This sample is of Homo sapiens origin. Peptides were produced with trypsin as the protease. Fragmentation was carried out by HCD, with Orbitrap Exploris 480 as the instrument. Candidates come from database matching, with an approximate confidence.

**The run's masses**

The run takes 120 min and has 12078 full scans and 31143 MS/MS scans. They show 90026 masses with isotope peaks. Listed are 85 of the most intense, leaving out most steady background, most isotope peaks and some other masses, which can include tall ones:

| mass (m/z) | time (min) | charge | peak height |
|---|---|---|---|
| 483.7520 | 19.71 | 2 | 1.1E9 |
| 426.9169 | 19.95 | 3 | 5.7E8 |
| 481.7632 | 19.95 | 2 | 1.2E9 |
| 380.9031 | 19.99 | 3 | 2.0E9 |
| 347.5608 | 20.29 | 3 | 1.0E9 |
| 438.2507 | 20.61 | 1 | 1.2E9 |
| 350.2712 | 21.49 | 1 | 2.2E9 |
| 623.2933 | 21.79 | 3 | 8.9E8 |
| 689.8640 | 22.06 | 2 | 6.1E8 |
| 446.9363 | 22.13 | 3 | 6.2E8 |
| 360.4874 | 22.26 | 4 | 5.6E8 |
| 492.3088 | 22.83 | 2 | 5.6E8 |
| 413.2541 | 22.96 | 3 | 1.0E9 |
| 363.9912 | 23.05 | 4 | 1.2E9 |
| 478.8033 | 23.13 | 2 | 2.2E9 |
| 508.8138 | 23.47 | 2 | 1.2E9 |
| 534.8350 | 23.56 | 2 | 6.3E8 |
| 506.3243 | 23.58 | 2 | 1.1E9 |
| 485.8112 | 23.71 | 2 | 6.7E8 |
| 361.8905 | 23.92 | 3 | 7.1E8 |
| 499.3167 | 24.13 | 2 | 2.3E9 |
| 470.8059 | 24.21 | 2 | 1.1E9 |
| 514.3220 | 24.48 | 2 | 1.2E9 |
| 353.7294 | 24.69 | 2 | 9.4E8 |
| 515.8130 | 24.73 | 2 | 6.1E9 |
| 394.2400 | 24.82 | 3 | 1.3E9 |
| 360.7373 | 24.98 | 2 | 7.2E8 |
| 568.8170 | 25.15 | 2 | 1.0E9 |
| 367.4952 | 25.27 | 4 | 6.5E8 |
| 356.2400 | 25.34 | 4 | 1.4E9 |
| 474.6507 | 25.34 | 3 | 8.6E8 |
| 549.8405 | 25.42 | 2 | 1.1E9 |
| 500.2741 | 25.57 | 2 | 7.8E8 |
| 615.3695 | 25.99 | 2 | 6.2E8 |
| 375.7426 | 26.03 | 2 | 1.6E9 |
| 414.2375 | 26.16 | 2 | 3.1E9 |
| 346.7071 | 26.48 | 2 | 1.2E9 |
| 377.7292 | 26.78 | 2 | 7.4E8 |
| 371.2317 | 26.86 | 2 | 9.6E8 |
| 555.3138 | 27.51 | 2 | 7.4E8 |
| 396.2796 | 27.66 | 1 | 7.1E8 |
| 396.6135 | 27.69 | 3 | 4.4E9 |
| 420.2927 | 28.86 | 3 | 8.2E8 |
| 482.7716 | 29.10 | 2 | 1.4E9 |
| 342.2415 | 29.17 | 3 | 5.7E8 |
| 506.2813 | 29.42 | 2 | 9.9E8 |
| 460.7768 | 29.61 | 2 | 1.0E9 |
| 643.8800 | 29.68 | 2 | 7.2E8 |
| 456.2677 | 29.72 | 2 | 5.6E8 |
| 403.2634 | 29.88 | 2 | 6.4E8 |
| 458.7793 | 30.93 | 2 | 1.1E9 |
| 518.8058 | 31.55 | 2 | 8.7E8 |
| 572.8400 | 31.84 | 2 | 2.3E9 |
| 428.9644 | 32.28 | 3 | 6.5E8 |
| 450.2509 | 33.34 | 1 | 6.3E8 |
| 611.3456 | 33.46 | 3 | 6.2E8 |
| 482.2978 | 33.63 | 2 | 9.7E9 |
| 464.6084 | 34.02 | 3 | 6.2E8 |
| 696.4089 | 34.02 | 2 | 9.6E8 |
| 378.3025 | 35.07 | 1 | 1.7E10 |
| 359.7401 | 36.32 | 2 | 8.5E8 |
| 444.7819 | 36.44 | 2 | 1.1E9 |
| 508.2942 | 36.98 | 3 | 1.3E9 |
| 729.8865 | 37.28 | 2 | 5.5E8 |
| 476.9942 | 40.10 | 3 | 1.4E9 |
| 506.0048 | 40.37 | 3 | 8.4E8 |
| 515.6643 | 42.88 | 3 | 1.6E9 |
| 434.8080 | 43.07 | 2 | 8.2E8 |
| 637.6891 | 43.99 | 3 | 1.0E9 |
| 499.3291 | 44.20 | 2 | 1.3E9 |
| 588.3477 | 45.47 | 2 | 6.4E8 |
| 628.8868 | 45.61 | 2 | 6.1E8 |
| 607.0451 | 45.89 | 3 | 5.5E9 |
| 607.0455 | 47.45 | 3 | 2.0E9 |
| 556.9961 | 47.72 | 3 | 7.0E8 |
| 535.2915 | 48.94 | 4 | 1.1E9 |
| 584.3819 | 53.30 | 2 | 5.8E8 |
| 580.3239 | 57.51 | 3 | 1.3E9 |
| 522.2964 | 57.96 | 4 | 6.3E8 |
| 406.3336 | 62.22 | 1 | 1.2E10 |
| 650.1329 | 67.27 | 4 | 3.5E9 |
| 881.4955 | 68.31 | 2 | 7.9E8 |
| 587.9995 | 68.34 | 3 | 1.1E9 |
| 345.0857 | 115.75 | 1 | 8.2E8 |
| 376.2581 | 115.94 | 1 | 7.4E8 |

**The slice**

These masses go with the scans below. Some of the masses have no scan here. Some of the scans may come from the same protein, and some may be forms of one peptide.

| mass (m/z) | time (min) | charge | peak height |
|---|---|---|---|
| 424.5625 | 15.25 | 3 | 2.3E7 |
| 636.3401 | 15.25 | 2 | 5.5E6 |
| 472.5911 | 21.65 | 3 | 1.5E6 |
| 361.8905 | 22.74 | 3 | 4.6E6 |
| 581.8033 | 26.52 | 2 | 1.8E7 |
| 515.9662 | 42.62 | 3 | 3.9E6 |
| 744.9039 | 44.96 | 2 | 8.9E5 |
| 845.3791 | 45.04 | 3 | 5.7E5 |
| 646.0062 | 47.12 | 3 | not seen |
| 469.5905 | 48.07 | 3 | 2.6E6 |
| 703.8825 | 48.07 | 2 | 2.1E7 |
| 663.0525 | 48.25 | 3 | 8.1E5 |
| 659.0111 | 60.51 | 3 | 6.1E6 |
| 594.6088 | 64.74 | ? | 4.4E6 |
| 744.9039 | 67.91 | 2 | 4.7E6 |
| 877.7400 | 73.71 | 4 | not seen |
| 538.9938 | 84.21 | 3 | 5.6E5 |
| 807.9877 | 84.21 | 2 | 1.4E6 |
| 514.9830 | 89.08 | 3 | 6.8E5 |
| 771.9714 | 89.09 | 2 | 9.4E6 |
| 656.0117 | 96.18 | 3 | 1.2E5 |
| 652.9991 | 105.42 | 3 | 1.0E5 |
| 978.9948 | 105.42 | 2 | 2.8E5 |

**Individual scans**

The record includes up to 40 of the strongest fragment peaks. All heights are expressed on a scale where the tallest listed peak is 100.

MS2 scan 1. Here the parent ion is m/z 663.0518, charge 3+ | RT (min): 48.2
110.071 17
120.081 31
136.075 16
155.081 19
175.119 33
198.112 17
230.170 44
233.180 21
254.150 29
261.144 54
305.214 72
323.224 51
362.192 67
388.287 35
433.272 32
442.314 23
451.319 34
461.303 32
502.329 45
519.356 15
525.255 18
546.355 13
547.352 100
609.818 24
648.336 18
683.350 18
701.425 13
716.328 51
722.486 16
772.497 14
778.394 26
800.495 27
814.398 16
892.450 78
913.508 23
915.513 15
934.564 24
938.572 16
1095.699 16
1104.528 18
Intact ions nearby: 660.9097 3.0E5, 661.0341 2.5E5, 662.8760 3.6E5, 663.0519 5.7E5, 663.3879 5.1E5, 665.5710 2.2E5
Peak assignments: whole tag (305.21), b1+ (433.27), y2++ (442.31), y1+ (451.32), b2+ (546.36), b5+ (892.45), y4+ (1095.70), b7+ (1104.53)
Peptide candidates:
1. (+304.21)-QIC(+57.02)ADPN(+0.98)K(+304.21)K(+304.21)	0.95
Protein: C-C motif chemokine 18 (CCL18, P55774)

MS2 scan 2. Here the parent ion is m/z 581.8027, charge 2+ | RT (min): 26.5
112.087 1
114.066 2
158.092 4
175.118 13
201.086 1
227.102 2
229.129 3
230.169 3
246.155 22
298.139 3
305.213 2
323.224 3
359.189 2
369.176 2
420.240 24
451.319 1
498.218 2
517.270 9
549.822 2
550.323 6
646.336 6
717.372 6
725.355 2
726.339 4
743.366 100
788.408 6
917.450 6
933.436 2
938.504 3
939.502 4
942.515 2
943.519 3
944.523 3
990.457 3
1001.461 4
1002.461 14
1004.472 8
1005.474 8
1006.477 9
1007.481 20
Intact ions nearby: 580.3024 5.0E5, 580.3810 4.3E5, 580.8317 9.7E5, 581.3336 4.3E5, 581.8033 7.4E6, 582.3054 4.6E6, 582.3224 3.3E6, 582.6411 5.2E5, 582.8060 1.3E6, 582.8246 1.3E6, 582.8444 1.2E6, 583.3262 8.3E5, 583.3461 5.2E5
Peak assignments: Imm-R-NH3 (112.09), y1-NH3+ (158.09), y1+ (175.12), int. EA (201.09), int. PE (227.10), y2-NH3+ (229.13), y2+ (246.16), int. PEA (298.14), whole tag (305.21), int. PEAA (369.18), b1+ (420.24), int. PEAAE (498.22), y5+ (517.27), b3+ (646.34), b4+ (717.37), y7-H2O+ (725.36), y7-NH3+ (726.34), y7+ (743.37), b5+ (788.41), b6+ (917.45)
Peptide candidates:
1. (+304.21)-DPEAAEAR	0.99
Protein: Versican core protein (VCAN, P13611)

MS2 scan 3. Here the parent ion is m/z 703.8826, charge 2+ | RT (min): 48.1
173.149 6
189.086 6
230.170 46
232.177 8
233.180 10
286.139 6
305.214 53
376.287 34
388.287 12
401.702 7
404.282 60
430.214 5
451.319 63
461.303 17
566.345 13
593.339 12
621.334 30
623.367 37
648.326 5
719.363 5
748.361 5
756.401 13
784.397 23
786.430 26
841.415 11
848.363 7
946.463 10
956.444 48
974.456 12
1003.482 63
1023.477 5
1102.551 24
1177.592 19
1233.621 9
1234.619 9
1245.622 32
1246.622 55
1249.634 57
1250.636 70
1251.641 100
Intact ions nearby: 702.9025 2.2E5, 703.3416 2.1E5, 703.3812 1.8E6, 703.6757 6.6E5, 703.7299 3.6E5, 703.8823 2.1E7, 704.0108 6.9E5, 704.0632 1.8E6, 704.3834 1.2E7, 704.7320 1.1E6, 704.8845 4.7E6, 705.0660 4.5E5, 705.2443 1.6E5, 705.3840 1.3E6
Peak assignments: whole tag (305.21), a1+ (376.29), b1+ (404.28), y1+ (451.32), b2+ (461.30), y2+ (566.35), a3+ (593.34), b3+ (621.33), y3+ (623.37), a4+ (756.40), b4+ (784.40), y4+ (786.43), b5+ (841.42), y5+ (946.46), b6+ (956.44), y6+ (1003.48)
Peptide candidates:
1. (+304.21)-VGC(+57.02)YGDK(+304.21)	0.99
Protein: Versican core protein (VCAN, P13611)

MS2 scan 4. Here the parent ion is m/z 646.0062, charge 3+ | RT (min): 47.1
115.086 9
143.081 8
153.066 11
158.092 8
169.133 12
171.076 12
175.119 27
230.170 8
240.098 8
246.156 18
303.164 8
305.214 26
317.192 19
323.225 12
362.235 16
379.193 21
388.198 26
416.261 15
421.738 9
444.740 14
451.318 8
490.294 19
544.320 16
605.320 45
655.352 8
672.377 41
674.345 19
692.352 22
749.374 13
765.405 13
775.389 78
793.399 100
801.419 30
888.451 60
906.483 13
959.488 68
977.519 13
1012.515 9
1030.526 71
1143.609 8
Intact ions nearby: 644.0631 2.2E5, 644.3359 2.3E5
Peak assignments: int. AA-CO (115.09), int. AA (143.08), y1-NH3+ (158.09), y1+ (175.12), y2+ (246.16), whole tag (305.21), y3+ (317.19), b1+ (362.24), y4+ (416.26), b2+ (490.29), y5+ (544.32), b3+ (605.32), y6-NH3+ (655.35), y6+ (672.38), b4-H2O+ (674.35), b4+ (692.35), a5+ (765.41), b5-H2O+ (775.39), b5+ (793.40), y7+ (801.42), y8+ (888.45), b6+ (906.48), y9+ (959.49), b7+ (977.52), y10-H2O+ (1012.52), y10+ (1030.53), y11+ (1143.61)
Peptide candidates:
1. (+304.21)-GQDSTIAASEQQVAAR	0.99
Protein: Versican core protein (VCAN, P13611)

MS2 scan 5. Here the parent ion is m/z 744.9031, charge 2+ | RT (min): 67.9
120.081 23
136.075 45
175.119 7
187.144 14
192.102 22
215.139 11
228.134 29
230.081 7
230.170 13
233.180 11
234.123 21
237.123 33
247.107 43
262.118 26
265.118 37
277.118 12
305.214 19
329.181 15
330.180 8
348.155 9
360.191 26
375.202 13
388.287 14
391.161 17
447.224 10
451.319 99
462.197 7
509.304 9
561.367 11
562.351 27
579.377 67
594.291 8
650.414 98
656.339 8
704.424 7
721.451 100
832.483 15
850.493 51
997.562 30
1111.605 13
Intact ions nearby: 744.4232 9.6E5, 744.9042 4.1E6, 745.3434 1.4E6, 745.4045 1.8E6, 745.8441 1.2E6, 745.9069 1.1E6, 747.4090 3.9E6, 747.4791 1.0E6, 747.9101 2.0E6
Peak assignments: Imm-F (120.08), Imm-Y (136.08), int. TL-CO (187.14), int. TL (215.14), int. LN (228.13), int. NF-CO (234.12), a2+ (237.12), b2-H2O+ (247.11), int. NF (262.12), b2+ (265.12), int. FE (277.12), whole tag (305.21), int. TLN (329.18), int. FEA (348.16), b3-H2O+ (360.19), int. LNF (375.20), int. NFE (391.16), y1+ (451.32), int. NFEA (462.20), y2-H2O+ (561.37), y2-NH3+ (562.35), y2+ (579.38), y3+ (650.41), y4-NH3+ (704.42), y4+ (721.45), y5-H2O+ (832.48), y5+ (850.49), y6+ (997.56), y7+ (1111.61)
Peptide candidates:
1. YTLNFEAAQK(+304.21)	0.99
Protein: Versican core protein (VCAN, P13611)

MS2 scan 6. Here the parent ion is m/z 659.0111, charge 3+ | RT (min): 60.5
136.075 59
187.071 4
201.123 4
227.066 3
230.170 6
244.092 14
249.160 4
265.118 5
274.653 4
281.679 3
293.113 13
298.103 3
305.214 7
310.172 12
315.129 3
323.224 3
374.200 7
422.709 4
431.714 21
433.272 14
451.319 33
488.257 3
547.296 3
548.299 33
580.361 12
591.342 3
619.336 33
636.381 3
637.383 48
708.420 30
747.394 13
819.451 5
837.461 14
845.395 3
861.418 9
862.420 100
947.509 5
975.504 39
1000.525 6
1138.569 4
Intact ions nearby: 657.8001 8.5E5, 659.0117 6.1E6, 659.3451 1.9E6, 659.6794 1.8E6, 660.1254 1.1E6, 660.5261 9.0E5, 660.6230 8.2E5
Peak assignments: Imm-Y (136.08), int. DA (187.07), int. QD (244.09), int. YE-CO (265.12), y2-H2O++ (281.68), int. YE (293.11), whole tag (305.21), int. DAQ (315.13), b1+ (433.27), y1+ (451.32), b2+ (548.30), y2+ (580.36), a3+ (591.34), b3+ (619.34), y3+ (637.38), y4+ (708.42), b4+ (747.39), y5-H2O+ (819.45), y5+ (837.46), b5-NH3+ (845.40), b5+ (862.42), a6+ (947.51), b6+ (975.50), y6+ (1000.53), b7+ (1138.57)
Peptide candidates:
1. (+304.21)-QDAQDLYEAGEK(+304.21)	0.99
Protein: Annexin A4 (ANXA4, P09525)

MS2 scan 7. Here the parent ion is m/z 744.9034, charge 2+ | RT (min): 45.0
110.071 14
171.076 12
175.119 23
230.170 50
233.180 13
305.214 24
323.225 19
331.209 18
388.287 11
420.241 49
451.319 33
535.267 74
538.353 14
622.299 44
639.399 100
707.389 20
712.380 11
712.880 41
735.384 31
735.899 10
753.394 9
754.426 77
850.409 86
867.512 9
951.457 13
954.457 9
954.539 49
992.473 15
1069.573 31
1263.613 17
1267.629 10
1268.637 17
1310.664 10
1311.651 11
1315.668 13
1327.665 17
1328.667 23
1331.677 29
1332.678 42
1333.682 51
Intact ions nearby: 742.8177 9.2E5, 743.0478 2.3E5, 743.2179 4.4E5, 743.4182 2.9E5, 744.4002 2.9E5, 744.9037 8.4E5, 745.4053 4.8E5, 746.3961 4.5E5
Peak assignments: whole tag (305.21), b1+ (420.24), y1+ (451.32), b2+ (535.27), y2+ (538.35), b3+ (622.30), y3+ (639.40), a4+ (707.39), b4+ (735.38), p-H2O++ (735.90), y4+ (754.43), b5+ (850.41), y5+ (867.51), b6+ (951.46), y6+ (954.54), y7+ (1069.57)
Peptide candidates:
1. (+304.21)-DN(+0.98)SIN(+0.98)TSK(+304.21)	0.99
Protein: Versican core protein (VCAN, P13611)

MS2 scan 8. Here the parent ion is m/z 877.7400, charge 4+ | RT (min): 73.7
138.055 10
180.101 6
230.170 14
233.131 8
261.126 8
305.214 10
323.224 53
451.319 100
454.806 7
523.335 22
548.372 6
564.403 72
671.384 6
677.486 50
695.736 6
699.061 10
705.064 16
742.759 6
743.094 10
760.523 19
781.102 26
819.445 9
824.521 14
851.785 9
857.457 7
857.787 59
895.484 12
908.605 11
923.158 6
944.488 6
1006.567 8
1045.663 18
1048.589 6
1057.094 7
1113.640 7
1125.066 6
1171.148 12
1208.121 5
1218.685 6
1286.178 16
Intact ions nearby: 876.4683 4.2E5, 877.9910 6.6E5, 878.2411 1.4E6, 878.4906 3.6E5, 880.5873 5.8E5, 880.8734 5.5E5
Peak assignments: none made
Peptide candidates: no reliable match

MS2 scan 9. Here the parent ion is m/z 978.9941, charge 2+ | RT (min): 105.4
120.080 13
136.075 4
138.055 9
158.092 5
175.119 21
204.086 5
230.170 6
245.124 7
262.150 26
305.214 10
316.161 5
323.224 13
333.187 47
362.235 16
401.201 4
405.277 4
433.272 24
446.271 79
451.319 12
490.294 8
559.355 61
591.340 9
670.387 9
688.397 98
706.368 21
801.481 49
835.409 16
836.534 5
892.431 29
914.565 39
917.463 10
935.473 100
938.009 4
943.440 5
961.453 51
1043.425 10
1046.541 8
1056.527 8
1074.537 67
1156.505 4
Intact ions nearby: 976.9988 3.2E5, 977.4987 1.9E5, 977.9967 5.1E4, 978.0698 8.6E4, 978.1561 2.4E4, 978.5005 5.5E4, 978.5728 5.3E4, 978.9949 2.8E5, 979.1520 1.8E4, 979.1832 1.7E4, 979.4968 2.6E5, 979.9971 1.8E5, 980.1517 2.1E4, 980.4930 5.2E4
Peak assignments: y1-NH3+ (158.09), y1+ (175.12), y2-NH3+ (245.12), y2+ (262.15), whole tag (305.21), y3-NH3+ (316.16), y3+ (333.19), b1+ (362.24), a2+ (405.28), b2+ (433.27), y4+ (446.27), b3+ (490.29), y5+ (559.36), b4+ (591.34), y6-H2O+ (670.39), y6+ (688.40), b5+ (706.37), y7+ (801.48), b6+ (835.41), b7+ (892.43), y8+ (914.57), b8+ (1043.43), b9+ (1156.51)
Peptide candidates:
1. (+304.21)-GAGTDEGC(+47.98)LIEILASR	0.90
Protein: Annexin A4 (ANXA4, P09525)

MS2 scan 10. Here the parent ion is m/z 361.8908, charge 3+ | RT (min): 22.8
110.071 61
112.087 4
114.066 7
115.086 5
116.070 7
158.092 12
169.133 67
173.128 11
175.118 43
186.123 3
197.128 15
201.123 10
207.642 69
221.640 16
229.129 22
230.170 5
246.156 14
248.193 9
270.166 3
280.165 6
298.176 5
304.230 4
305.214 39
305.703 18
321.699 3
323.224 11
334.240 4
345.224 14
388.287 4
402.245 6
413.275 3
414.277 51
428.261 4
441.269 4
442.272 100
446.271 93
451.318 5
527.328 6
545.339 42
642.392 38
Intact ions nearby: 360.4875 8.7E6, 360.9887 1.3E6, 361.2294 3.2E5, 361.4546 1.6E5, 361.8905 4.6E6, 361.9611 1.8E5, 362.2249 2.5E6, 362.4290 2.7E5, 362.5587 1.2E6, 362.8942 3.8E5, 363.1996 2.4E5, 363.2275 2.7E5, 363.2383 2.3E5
Peak assignments: Imm-H (110.07), Imm-R-NH3 (112.09), y1-NH3+ (158.09), int. PV-CO (169.13), int. VT-CO (173.13), y1+ (175.12), int. PV (197.13), int. VT (201.12), b1++ (221.64), y2-NH3+ (229.13), y2+ (246.16), b2++ (270.17), int. PVT-H2O (280.17), int. PVT (298.18), whole tag (305.21), y6++ (321.70), y3+ (345.22), a1+ (414.28), y4-H2O+ (428.26), b1+ (442.27), y4+ (446.27), y5-H2O+ (527.33), y5+ (545.34), y6+ (642.39)
Peptide candidates:
1. (+304.21)-HPVTVAR	0.99
Protein: Versican core protein (VCAN, P13611)

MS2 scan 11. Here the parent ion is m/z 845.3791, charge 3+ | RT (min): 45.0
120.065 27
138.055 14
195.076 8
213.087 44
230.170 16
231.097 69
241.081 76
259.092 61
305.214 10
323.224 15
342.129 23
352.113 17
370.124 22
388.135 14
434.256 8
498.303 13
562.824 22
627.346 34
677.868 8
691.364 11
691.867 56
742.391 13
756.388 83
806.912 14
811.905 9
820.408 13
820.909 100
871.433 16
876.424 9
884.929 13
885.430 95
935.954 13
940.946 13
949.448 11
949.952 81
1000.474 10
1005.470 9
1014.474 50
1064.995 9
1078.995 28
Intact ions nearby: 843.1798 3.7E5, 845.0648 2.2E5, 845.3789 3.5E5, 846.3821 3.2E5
Peak assignments: y1+ (120.07), y2-H2O+ (231.10), int. EE-H2O (241.08), int. EE (259.09), whole tag (305.21), int. EEE-H2O (370.12), int. EEE (388.14), b1+ (434.26), b3++ (498.30), b4++ (562.82), b5++ (627.35), b6++ (691.87), b7++ (756.39), b8-H2O++ (811.91), b8++ (820.91), b9-H2O++ (876.42), b9++ (885.43), b10-H2O++ (940.95), b10++ (949.95), b11-H2O++ (1005.47), b11++ (1014.47), b12++ (1079.00)
Peptide candidates:
1. (+304.21)-EK(+304.21)EEEEEEEEEEEET	0.99
Protein: Podocan (PODN, Q7Z5L7)

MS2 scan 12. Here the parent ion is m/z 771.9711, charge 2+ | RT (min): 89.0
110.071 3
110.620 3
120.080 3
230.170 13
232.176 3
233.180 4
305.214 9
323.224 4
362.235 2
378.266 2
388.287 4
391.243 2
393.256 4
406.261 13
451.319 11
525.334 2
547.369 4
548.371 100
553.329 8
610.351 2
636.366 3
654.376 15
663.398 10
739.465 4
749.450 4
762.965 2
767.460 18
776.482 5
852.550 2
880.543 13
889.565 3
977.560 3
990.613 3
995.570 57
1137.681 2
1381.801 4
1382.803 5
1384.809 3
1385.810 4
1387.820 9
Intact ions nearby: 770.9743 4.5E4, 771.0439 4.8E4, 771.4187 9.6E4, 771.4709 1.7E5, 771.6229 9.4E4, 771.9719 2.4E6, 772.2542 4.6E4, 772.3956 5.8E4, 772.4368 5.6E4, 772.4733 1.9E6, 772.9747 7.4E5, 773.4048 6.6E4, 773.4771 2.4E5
Peak assignments: Imm-F (120.08), whole tag (305.21), a1+ (378.27), b1+ (406.26), y1+ (451.32), a2+ (525.33), y2+ (548.37), b2+ (553.33), b3-H2O+ (636.37), b3+ (654.38), y3+ (663.40), a4+ (739.47), b4-H2O+ (749.45), p-H2O++ (762.97), b4+ (767.46), y4+ (776.48), a5+ (852.55), b5+ (880.54), y5+ (889.57), b6-H2O+ (977.56), y6+ (990.61), b6+ (995.57), y7+ (1137.68)
Peptide candidates:
1. (+304.21)-TFTLLDPK(+304.21)	0.99
Protein: N-acetylmuramoyl-L-alanine amidase (PGLYRP2, Q96PD5)

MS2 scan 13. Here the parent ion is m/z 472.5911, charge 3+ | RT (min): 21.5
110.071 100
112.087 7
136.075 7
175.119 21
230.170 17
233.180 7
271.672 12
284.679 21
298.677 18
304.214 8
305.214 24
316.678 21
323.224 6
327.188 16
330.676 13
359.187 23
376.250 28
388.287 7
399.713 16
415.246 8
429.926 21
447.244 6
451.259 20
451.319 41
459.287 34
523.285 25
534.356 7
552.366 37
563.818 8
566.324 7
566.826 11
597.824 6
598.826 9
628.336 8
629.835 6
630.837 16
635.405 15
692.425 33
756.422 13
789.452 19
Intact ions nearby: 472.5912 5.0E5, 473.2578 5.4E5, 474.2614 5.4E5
Peak assignments: Imm-H (110.07), whole tag (305.21), b3++ (330.68), b4++ (359.19), b1+ (376.25), y5-CH4SO++ (415.25), y5++ (447.24), p-CH4SO+++ (451.26), y1+ (451.32), b2-CH4SO+ (459.29), b2+ (523.29), y2-H2O+ (534.36), y2+ (552.37), y3-CH4SO+ (635.41), y4-CH4SO+ (692.43), y4+ (756.42)
Peptide candidates:
1. (+304.21)-AM(+15.99)HGM(+15.99)TK(+304.21)	0.99
Protein: Probable bifunctional dTTP/UTP pyrophosphatase/methyltransferase protein (ASMTL, O95671)

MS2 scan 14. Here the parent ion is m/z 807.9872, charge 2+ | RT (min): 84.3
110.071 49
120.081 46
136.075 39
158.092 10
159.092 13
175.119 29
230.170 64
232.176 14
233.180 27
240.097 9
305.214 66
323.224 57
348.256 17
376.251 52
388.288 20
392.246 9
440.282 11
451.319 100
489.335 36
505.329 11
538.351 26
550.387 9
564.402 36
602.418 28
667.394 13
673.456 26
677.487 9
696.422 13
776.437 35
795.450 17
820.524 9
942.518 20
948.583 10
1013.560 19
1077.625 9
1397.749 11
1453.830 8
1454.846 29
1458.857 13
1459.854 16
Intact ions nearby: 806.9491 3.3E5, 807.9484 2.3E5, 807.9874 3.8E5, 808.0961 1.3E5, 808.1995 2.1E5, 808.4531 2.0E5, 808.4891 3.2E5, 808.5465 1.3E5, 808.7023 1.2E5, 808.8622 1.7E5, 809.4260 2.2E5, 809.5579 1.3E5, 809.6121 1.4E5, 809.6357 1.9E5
Peak assignments: Imm-F (120.08), whole tag (305.21), a1+ (348.26), b1+ (376.25), y1+ (451.32), b2+ (489.34), y2+ (538.35), b3+ (602.42), y3+ (667.39), b4+ (673.46), y4+ (795.45), b5+ (820.52), y5+ (942.52), b6+ (948.58), y6+ (1013.56), b7+ (1077.63)
Peptide candidates:
1. (+304.21)-ALLAFQESK(+304.21)	0.99
Protein: C4b-binding protein beta chain (C4BPB, P20851)

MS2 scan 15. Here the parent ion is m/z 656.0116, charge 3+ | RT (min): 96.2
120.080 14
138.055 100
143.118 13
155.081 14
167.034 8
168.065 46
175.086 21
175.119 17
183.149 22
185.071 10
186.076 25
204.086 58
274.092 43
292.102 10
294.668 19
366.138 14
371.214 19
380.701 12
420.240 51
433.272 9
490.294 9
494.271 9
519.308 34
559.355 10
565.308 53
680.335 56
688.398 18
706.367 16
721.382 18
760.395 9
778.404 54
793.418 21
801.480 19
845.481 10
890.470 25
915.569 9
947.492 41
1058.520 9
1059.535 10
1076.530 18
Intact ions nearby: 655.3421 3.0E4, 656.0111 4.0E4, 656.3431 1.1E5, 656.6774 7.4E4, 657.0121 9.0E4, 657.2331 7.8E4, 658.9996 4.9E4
Against scan 9, this peptide measures about 9.04 Da heavier. The peaks in common include that scan's b2+, b3+, b5+, y1+, y5+, y6+ and y7+.
Peak assignments: y1+ (175.12), b2+ (433.27), b3+ (490.29), y5+ (559.36), y6+ (688.40), b5+ (706.37), y7+ (801.48)
Peptide candidates:
1. (+304.21)-GAGTDEGC(+57.02)LIEILASR	0.90
Protein: Annexin A4 (ANXA4, P09525)

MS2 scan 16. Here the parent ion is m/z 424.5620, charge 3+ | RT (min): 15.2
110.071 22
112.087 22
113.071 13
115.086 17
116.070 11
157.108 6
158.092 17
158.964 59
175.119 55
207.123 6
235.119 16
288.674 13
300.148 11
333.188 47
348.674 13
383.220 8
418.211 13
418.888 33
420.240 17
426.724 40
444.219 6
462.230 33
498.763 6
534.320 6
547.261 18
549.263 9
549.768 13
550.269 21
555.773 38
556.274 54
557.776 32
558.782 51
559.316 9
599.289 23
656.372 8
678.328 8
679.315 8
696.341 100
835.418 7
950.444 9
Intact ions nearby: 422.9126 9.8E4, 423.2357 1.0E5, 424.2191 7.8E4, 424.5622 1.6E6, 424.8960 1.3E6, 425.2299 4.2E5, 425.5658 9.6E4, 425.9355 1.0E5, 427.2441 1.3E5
Peak assignments: Imm-H (110.07), Imm-R-NH3 (112.09), y1-H2O+ (157.11), y1-NH3+ (158.09), y1+ (175.12), int. PH-CO (207.12), int. PH (235.12), b2++ (288.67), y5++ (300.15), y3+ (333.19), y6++ (348.67), y7-NH3++ (418.21), p-NH3+++ (418.89), b1+ (420.24), y7++ (426.72), y4-H2O+ (444.22), y4+ (462.23), b6++ (498.76), b2-NH3+ (559.32), y5+ (599.29), b3-NH3+ (656.37), y6-H2O+ (678.33), y6-NH3+ (679.32), y6+ (696.34), y7-NH3+ (835.42)
Peptide candidates:
1. (+304.21)-DRPHEGTR	0.99
Protein: Coronin-1A (CORO1A, P31146)

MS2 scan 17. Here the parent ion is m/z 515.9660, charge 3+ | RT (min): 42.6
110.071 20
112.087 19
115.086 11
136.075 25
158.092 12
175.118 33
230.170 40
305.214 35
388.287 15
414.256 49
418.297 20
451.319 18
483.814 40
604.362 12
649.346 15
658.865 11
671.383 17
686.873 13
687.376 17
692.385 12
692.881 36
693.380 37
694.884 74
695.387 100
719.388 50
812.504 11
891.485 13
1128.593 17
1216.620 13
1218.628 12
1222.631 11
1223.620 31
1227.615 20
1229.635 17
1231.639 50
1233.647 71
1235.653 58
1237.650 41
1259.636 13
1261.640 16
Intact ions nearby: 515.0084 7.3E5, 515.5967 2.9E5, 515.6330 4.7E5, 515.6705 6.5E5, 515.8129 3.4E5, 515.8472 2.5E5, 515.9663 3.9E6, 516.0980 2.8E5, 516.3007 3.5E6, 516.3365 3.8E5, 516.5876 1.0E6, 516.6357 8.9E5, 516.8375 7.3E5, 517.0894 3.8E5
Peak assignments: Imm-R-NH3 (112.09), Imm-Y (136.08), y1-NH3+ (158.09), y1+ (175.12), whole tag (305.21), y4++ (414.26), b1+ (418.30), b3+ (604.36), b4+ (719.39), y7+ (1128.59)
Peptide candidates:
1. (+304.21)-IGQ(+0.98)DYK(+304.21)GR	0.95
Protein: Versican core protein (VCAN, P13611)

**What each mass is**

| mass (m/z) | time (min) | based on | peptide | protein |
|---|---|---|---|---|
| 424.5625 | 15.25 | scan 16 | (+304.21)-DRPHEGTR | CORO1A |
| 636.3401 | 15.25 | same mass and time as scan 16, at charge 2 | (+304.21)-DRPHEGTR | CORO1A |
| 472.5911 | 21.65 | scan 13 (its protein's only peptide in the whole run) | (+304.21)-AM(+15.99)HGM(+15.99)TK(+304.21) | ASMTL (rests on one peptide) |
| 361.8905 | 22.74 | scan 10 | (+304.21)-HPVTVAR | VCAN |
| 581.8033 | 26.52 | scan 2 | (+304.21)-DPEAAEAR | VCAN |
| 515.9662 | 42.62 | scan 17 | (+304.21)-IGQ(+0.98)DYK(+304.21)GR | VCAN |
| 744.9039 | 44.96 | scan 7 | (+304.21)-DN(+0.98)SIN(+0.98)TSK(+304.21) | VCAN |
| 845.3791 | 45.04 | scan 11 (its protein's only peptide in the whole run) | (+304.21)-EK(+304.21)EEEEEEEEEEEET | PODN (rests on one peptide) |
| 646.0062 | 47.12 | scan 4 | (+304.21)-GQDSTIAASEQQVAAR | VCAN |
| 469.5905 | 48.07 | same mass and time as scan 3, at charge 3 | (+304.21)-VGC(+57.02)YGDK(+304.21) | VCAN |
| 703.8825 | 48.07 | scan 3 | (+304.21)-VGC(+57.02)YGDK(+304.21) | VCAN |
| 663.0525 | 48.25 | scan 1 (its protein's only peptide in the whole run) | (+304.21)-QIC(+57.02)ADPN(+0.98)K(+304.21)K(+304.21) | CCL18 (rests on one peptide) |
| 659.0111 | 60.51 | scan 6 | (+304.21)-QDAQDLYEAGEK(+304.21) | ANXA4 |
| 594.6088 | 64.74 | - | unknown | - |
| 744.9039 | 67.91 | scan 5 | YTLNFEAAQK(+304.21) | VCAN |
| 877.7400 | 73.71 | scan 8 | unknown | - |
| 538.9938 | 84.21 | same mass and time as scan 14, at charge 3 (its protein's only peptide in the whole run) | (+304.21)-ALLAFQESK(+304.21) | C4BPB (rests on one peptide) |
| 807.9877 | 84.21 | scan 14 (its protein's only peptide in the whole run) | (+304.21)-ALLAFQESK(+304.21) | C4BPB (rests on one peptide) |
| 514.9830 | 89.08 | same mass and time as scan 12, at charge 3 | (+304.21)-TFTLLDPK(+304.21) | PGLYRP2 |
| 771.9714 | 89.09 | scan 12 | (+304.21)-TFTLLDPK(+304.21) | PGLYRP2 |
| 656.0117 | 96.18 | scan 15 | (+304.21)-GAGTDEGC(+57.02)LIEILASR | ANXA4 |
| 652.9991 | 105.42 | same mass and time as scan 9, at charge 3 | (+304.21)-GAGTDEGC(+47.98)LIEILASR | ANXA4 |
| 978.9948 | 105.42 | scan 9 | (+304.21)-GAGTDEGC(+47.98)LIEILASR | ANXA4 |

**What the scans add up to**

- Scans 2, 3, 4, 5, 7, 10 and 17: 7 peptides of Versican core protein (VCAN, P13611). These scans cover residues 93-100, 161-170, 215-221, 306-312, 1423-1430, 3021-3036 and 3375-3382 of its 3396 residues.
- Scans 6, 9 and 15: 2 peptides of Annexin A4 (ANXA4, P09525). These scans cover residues 101-116 and 173-184 of its 319 residues.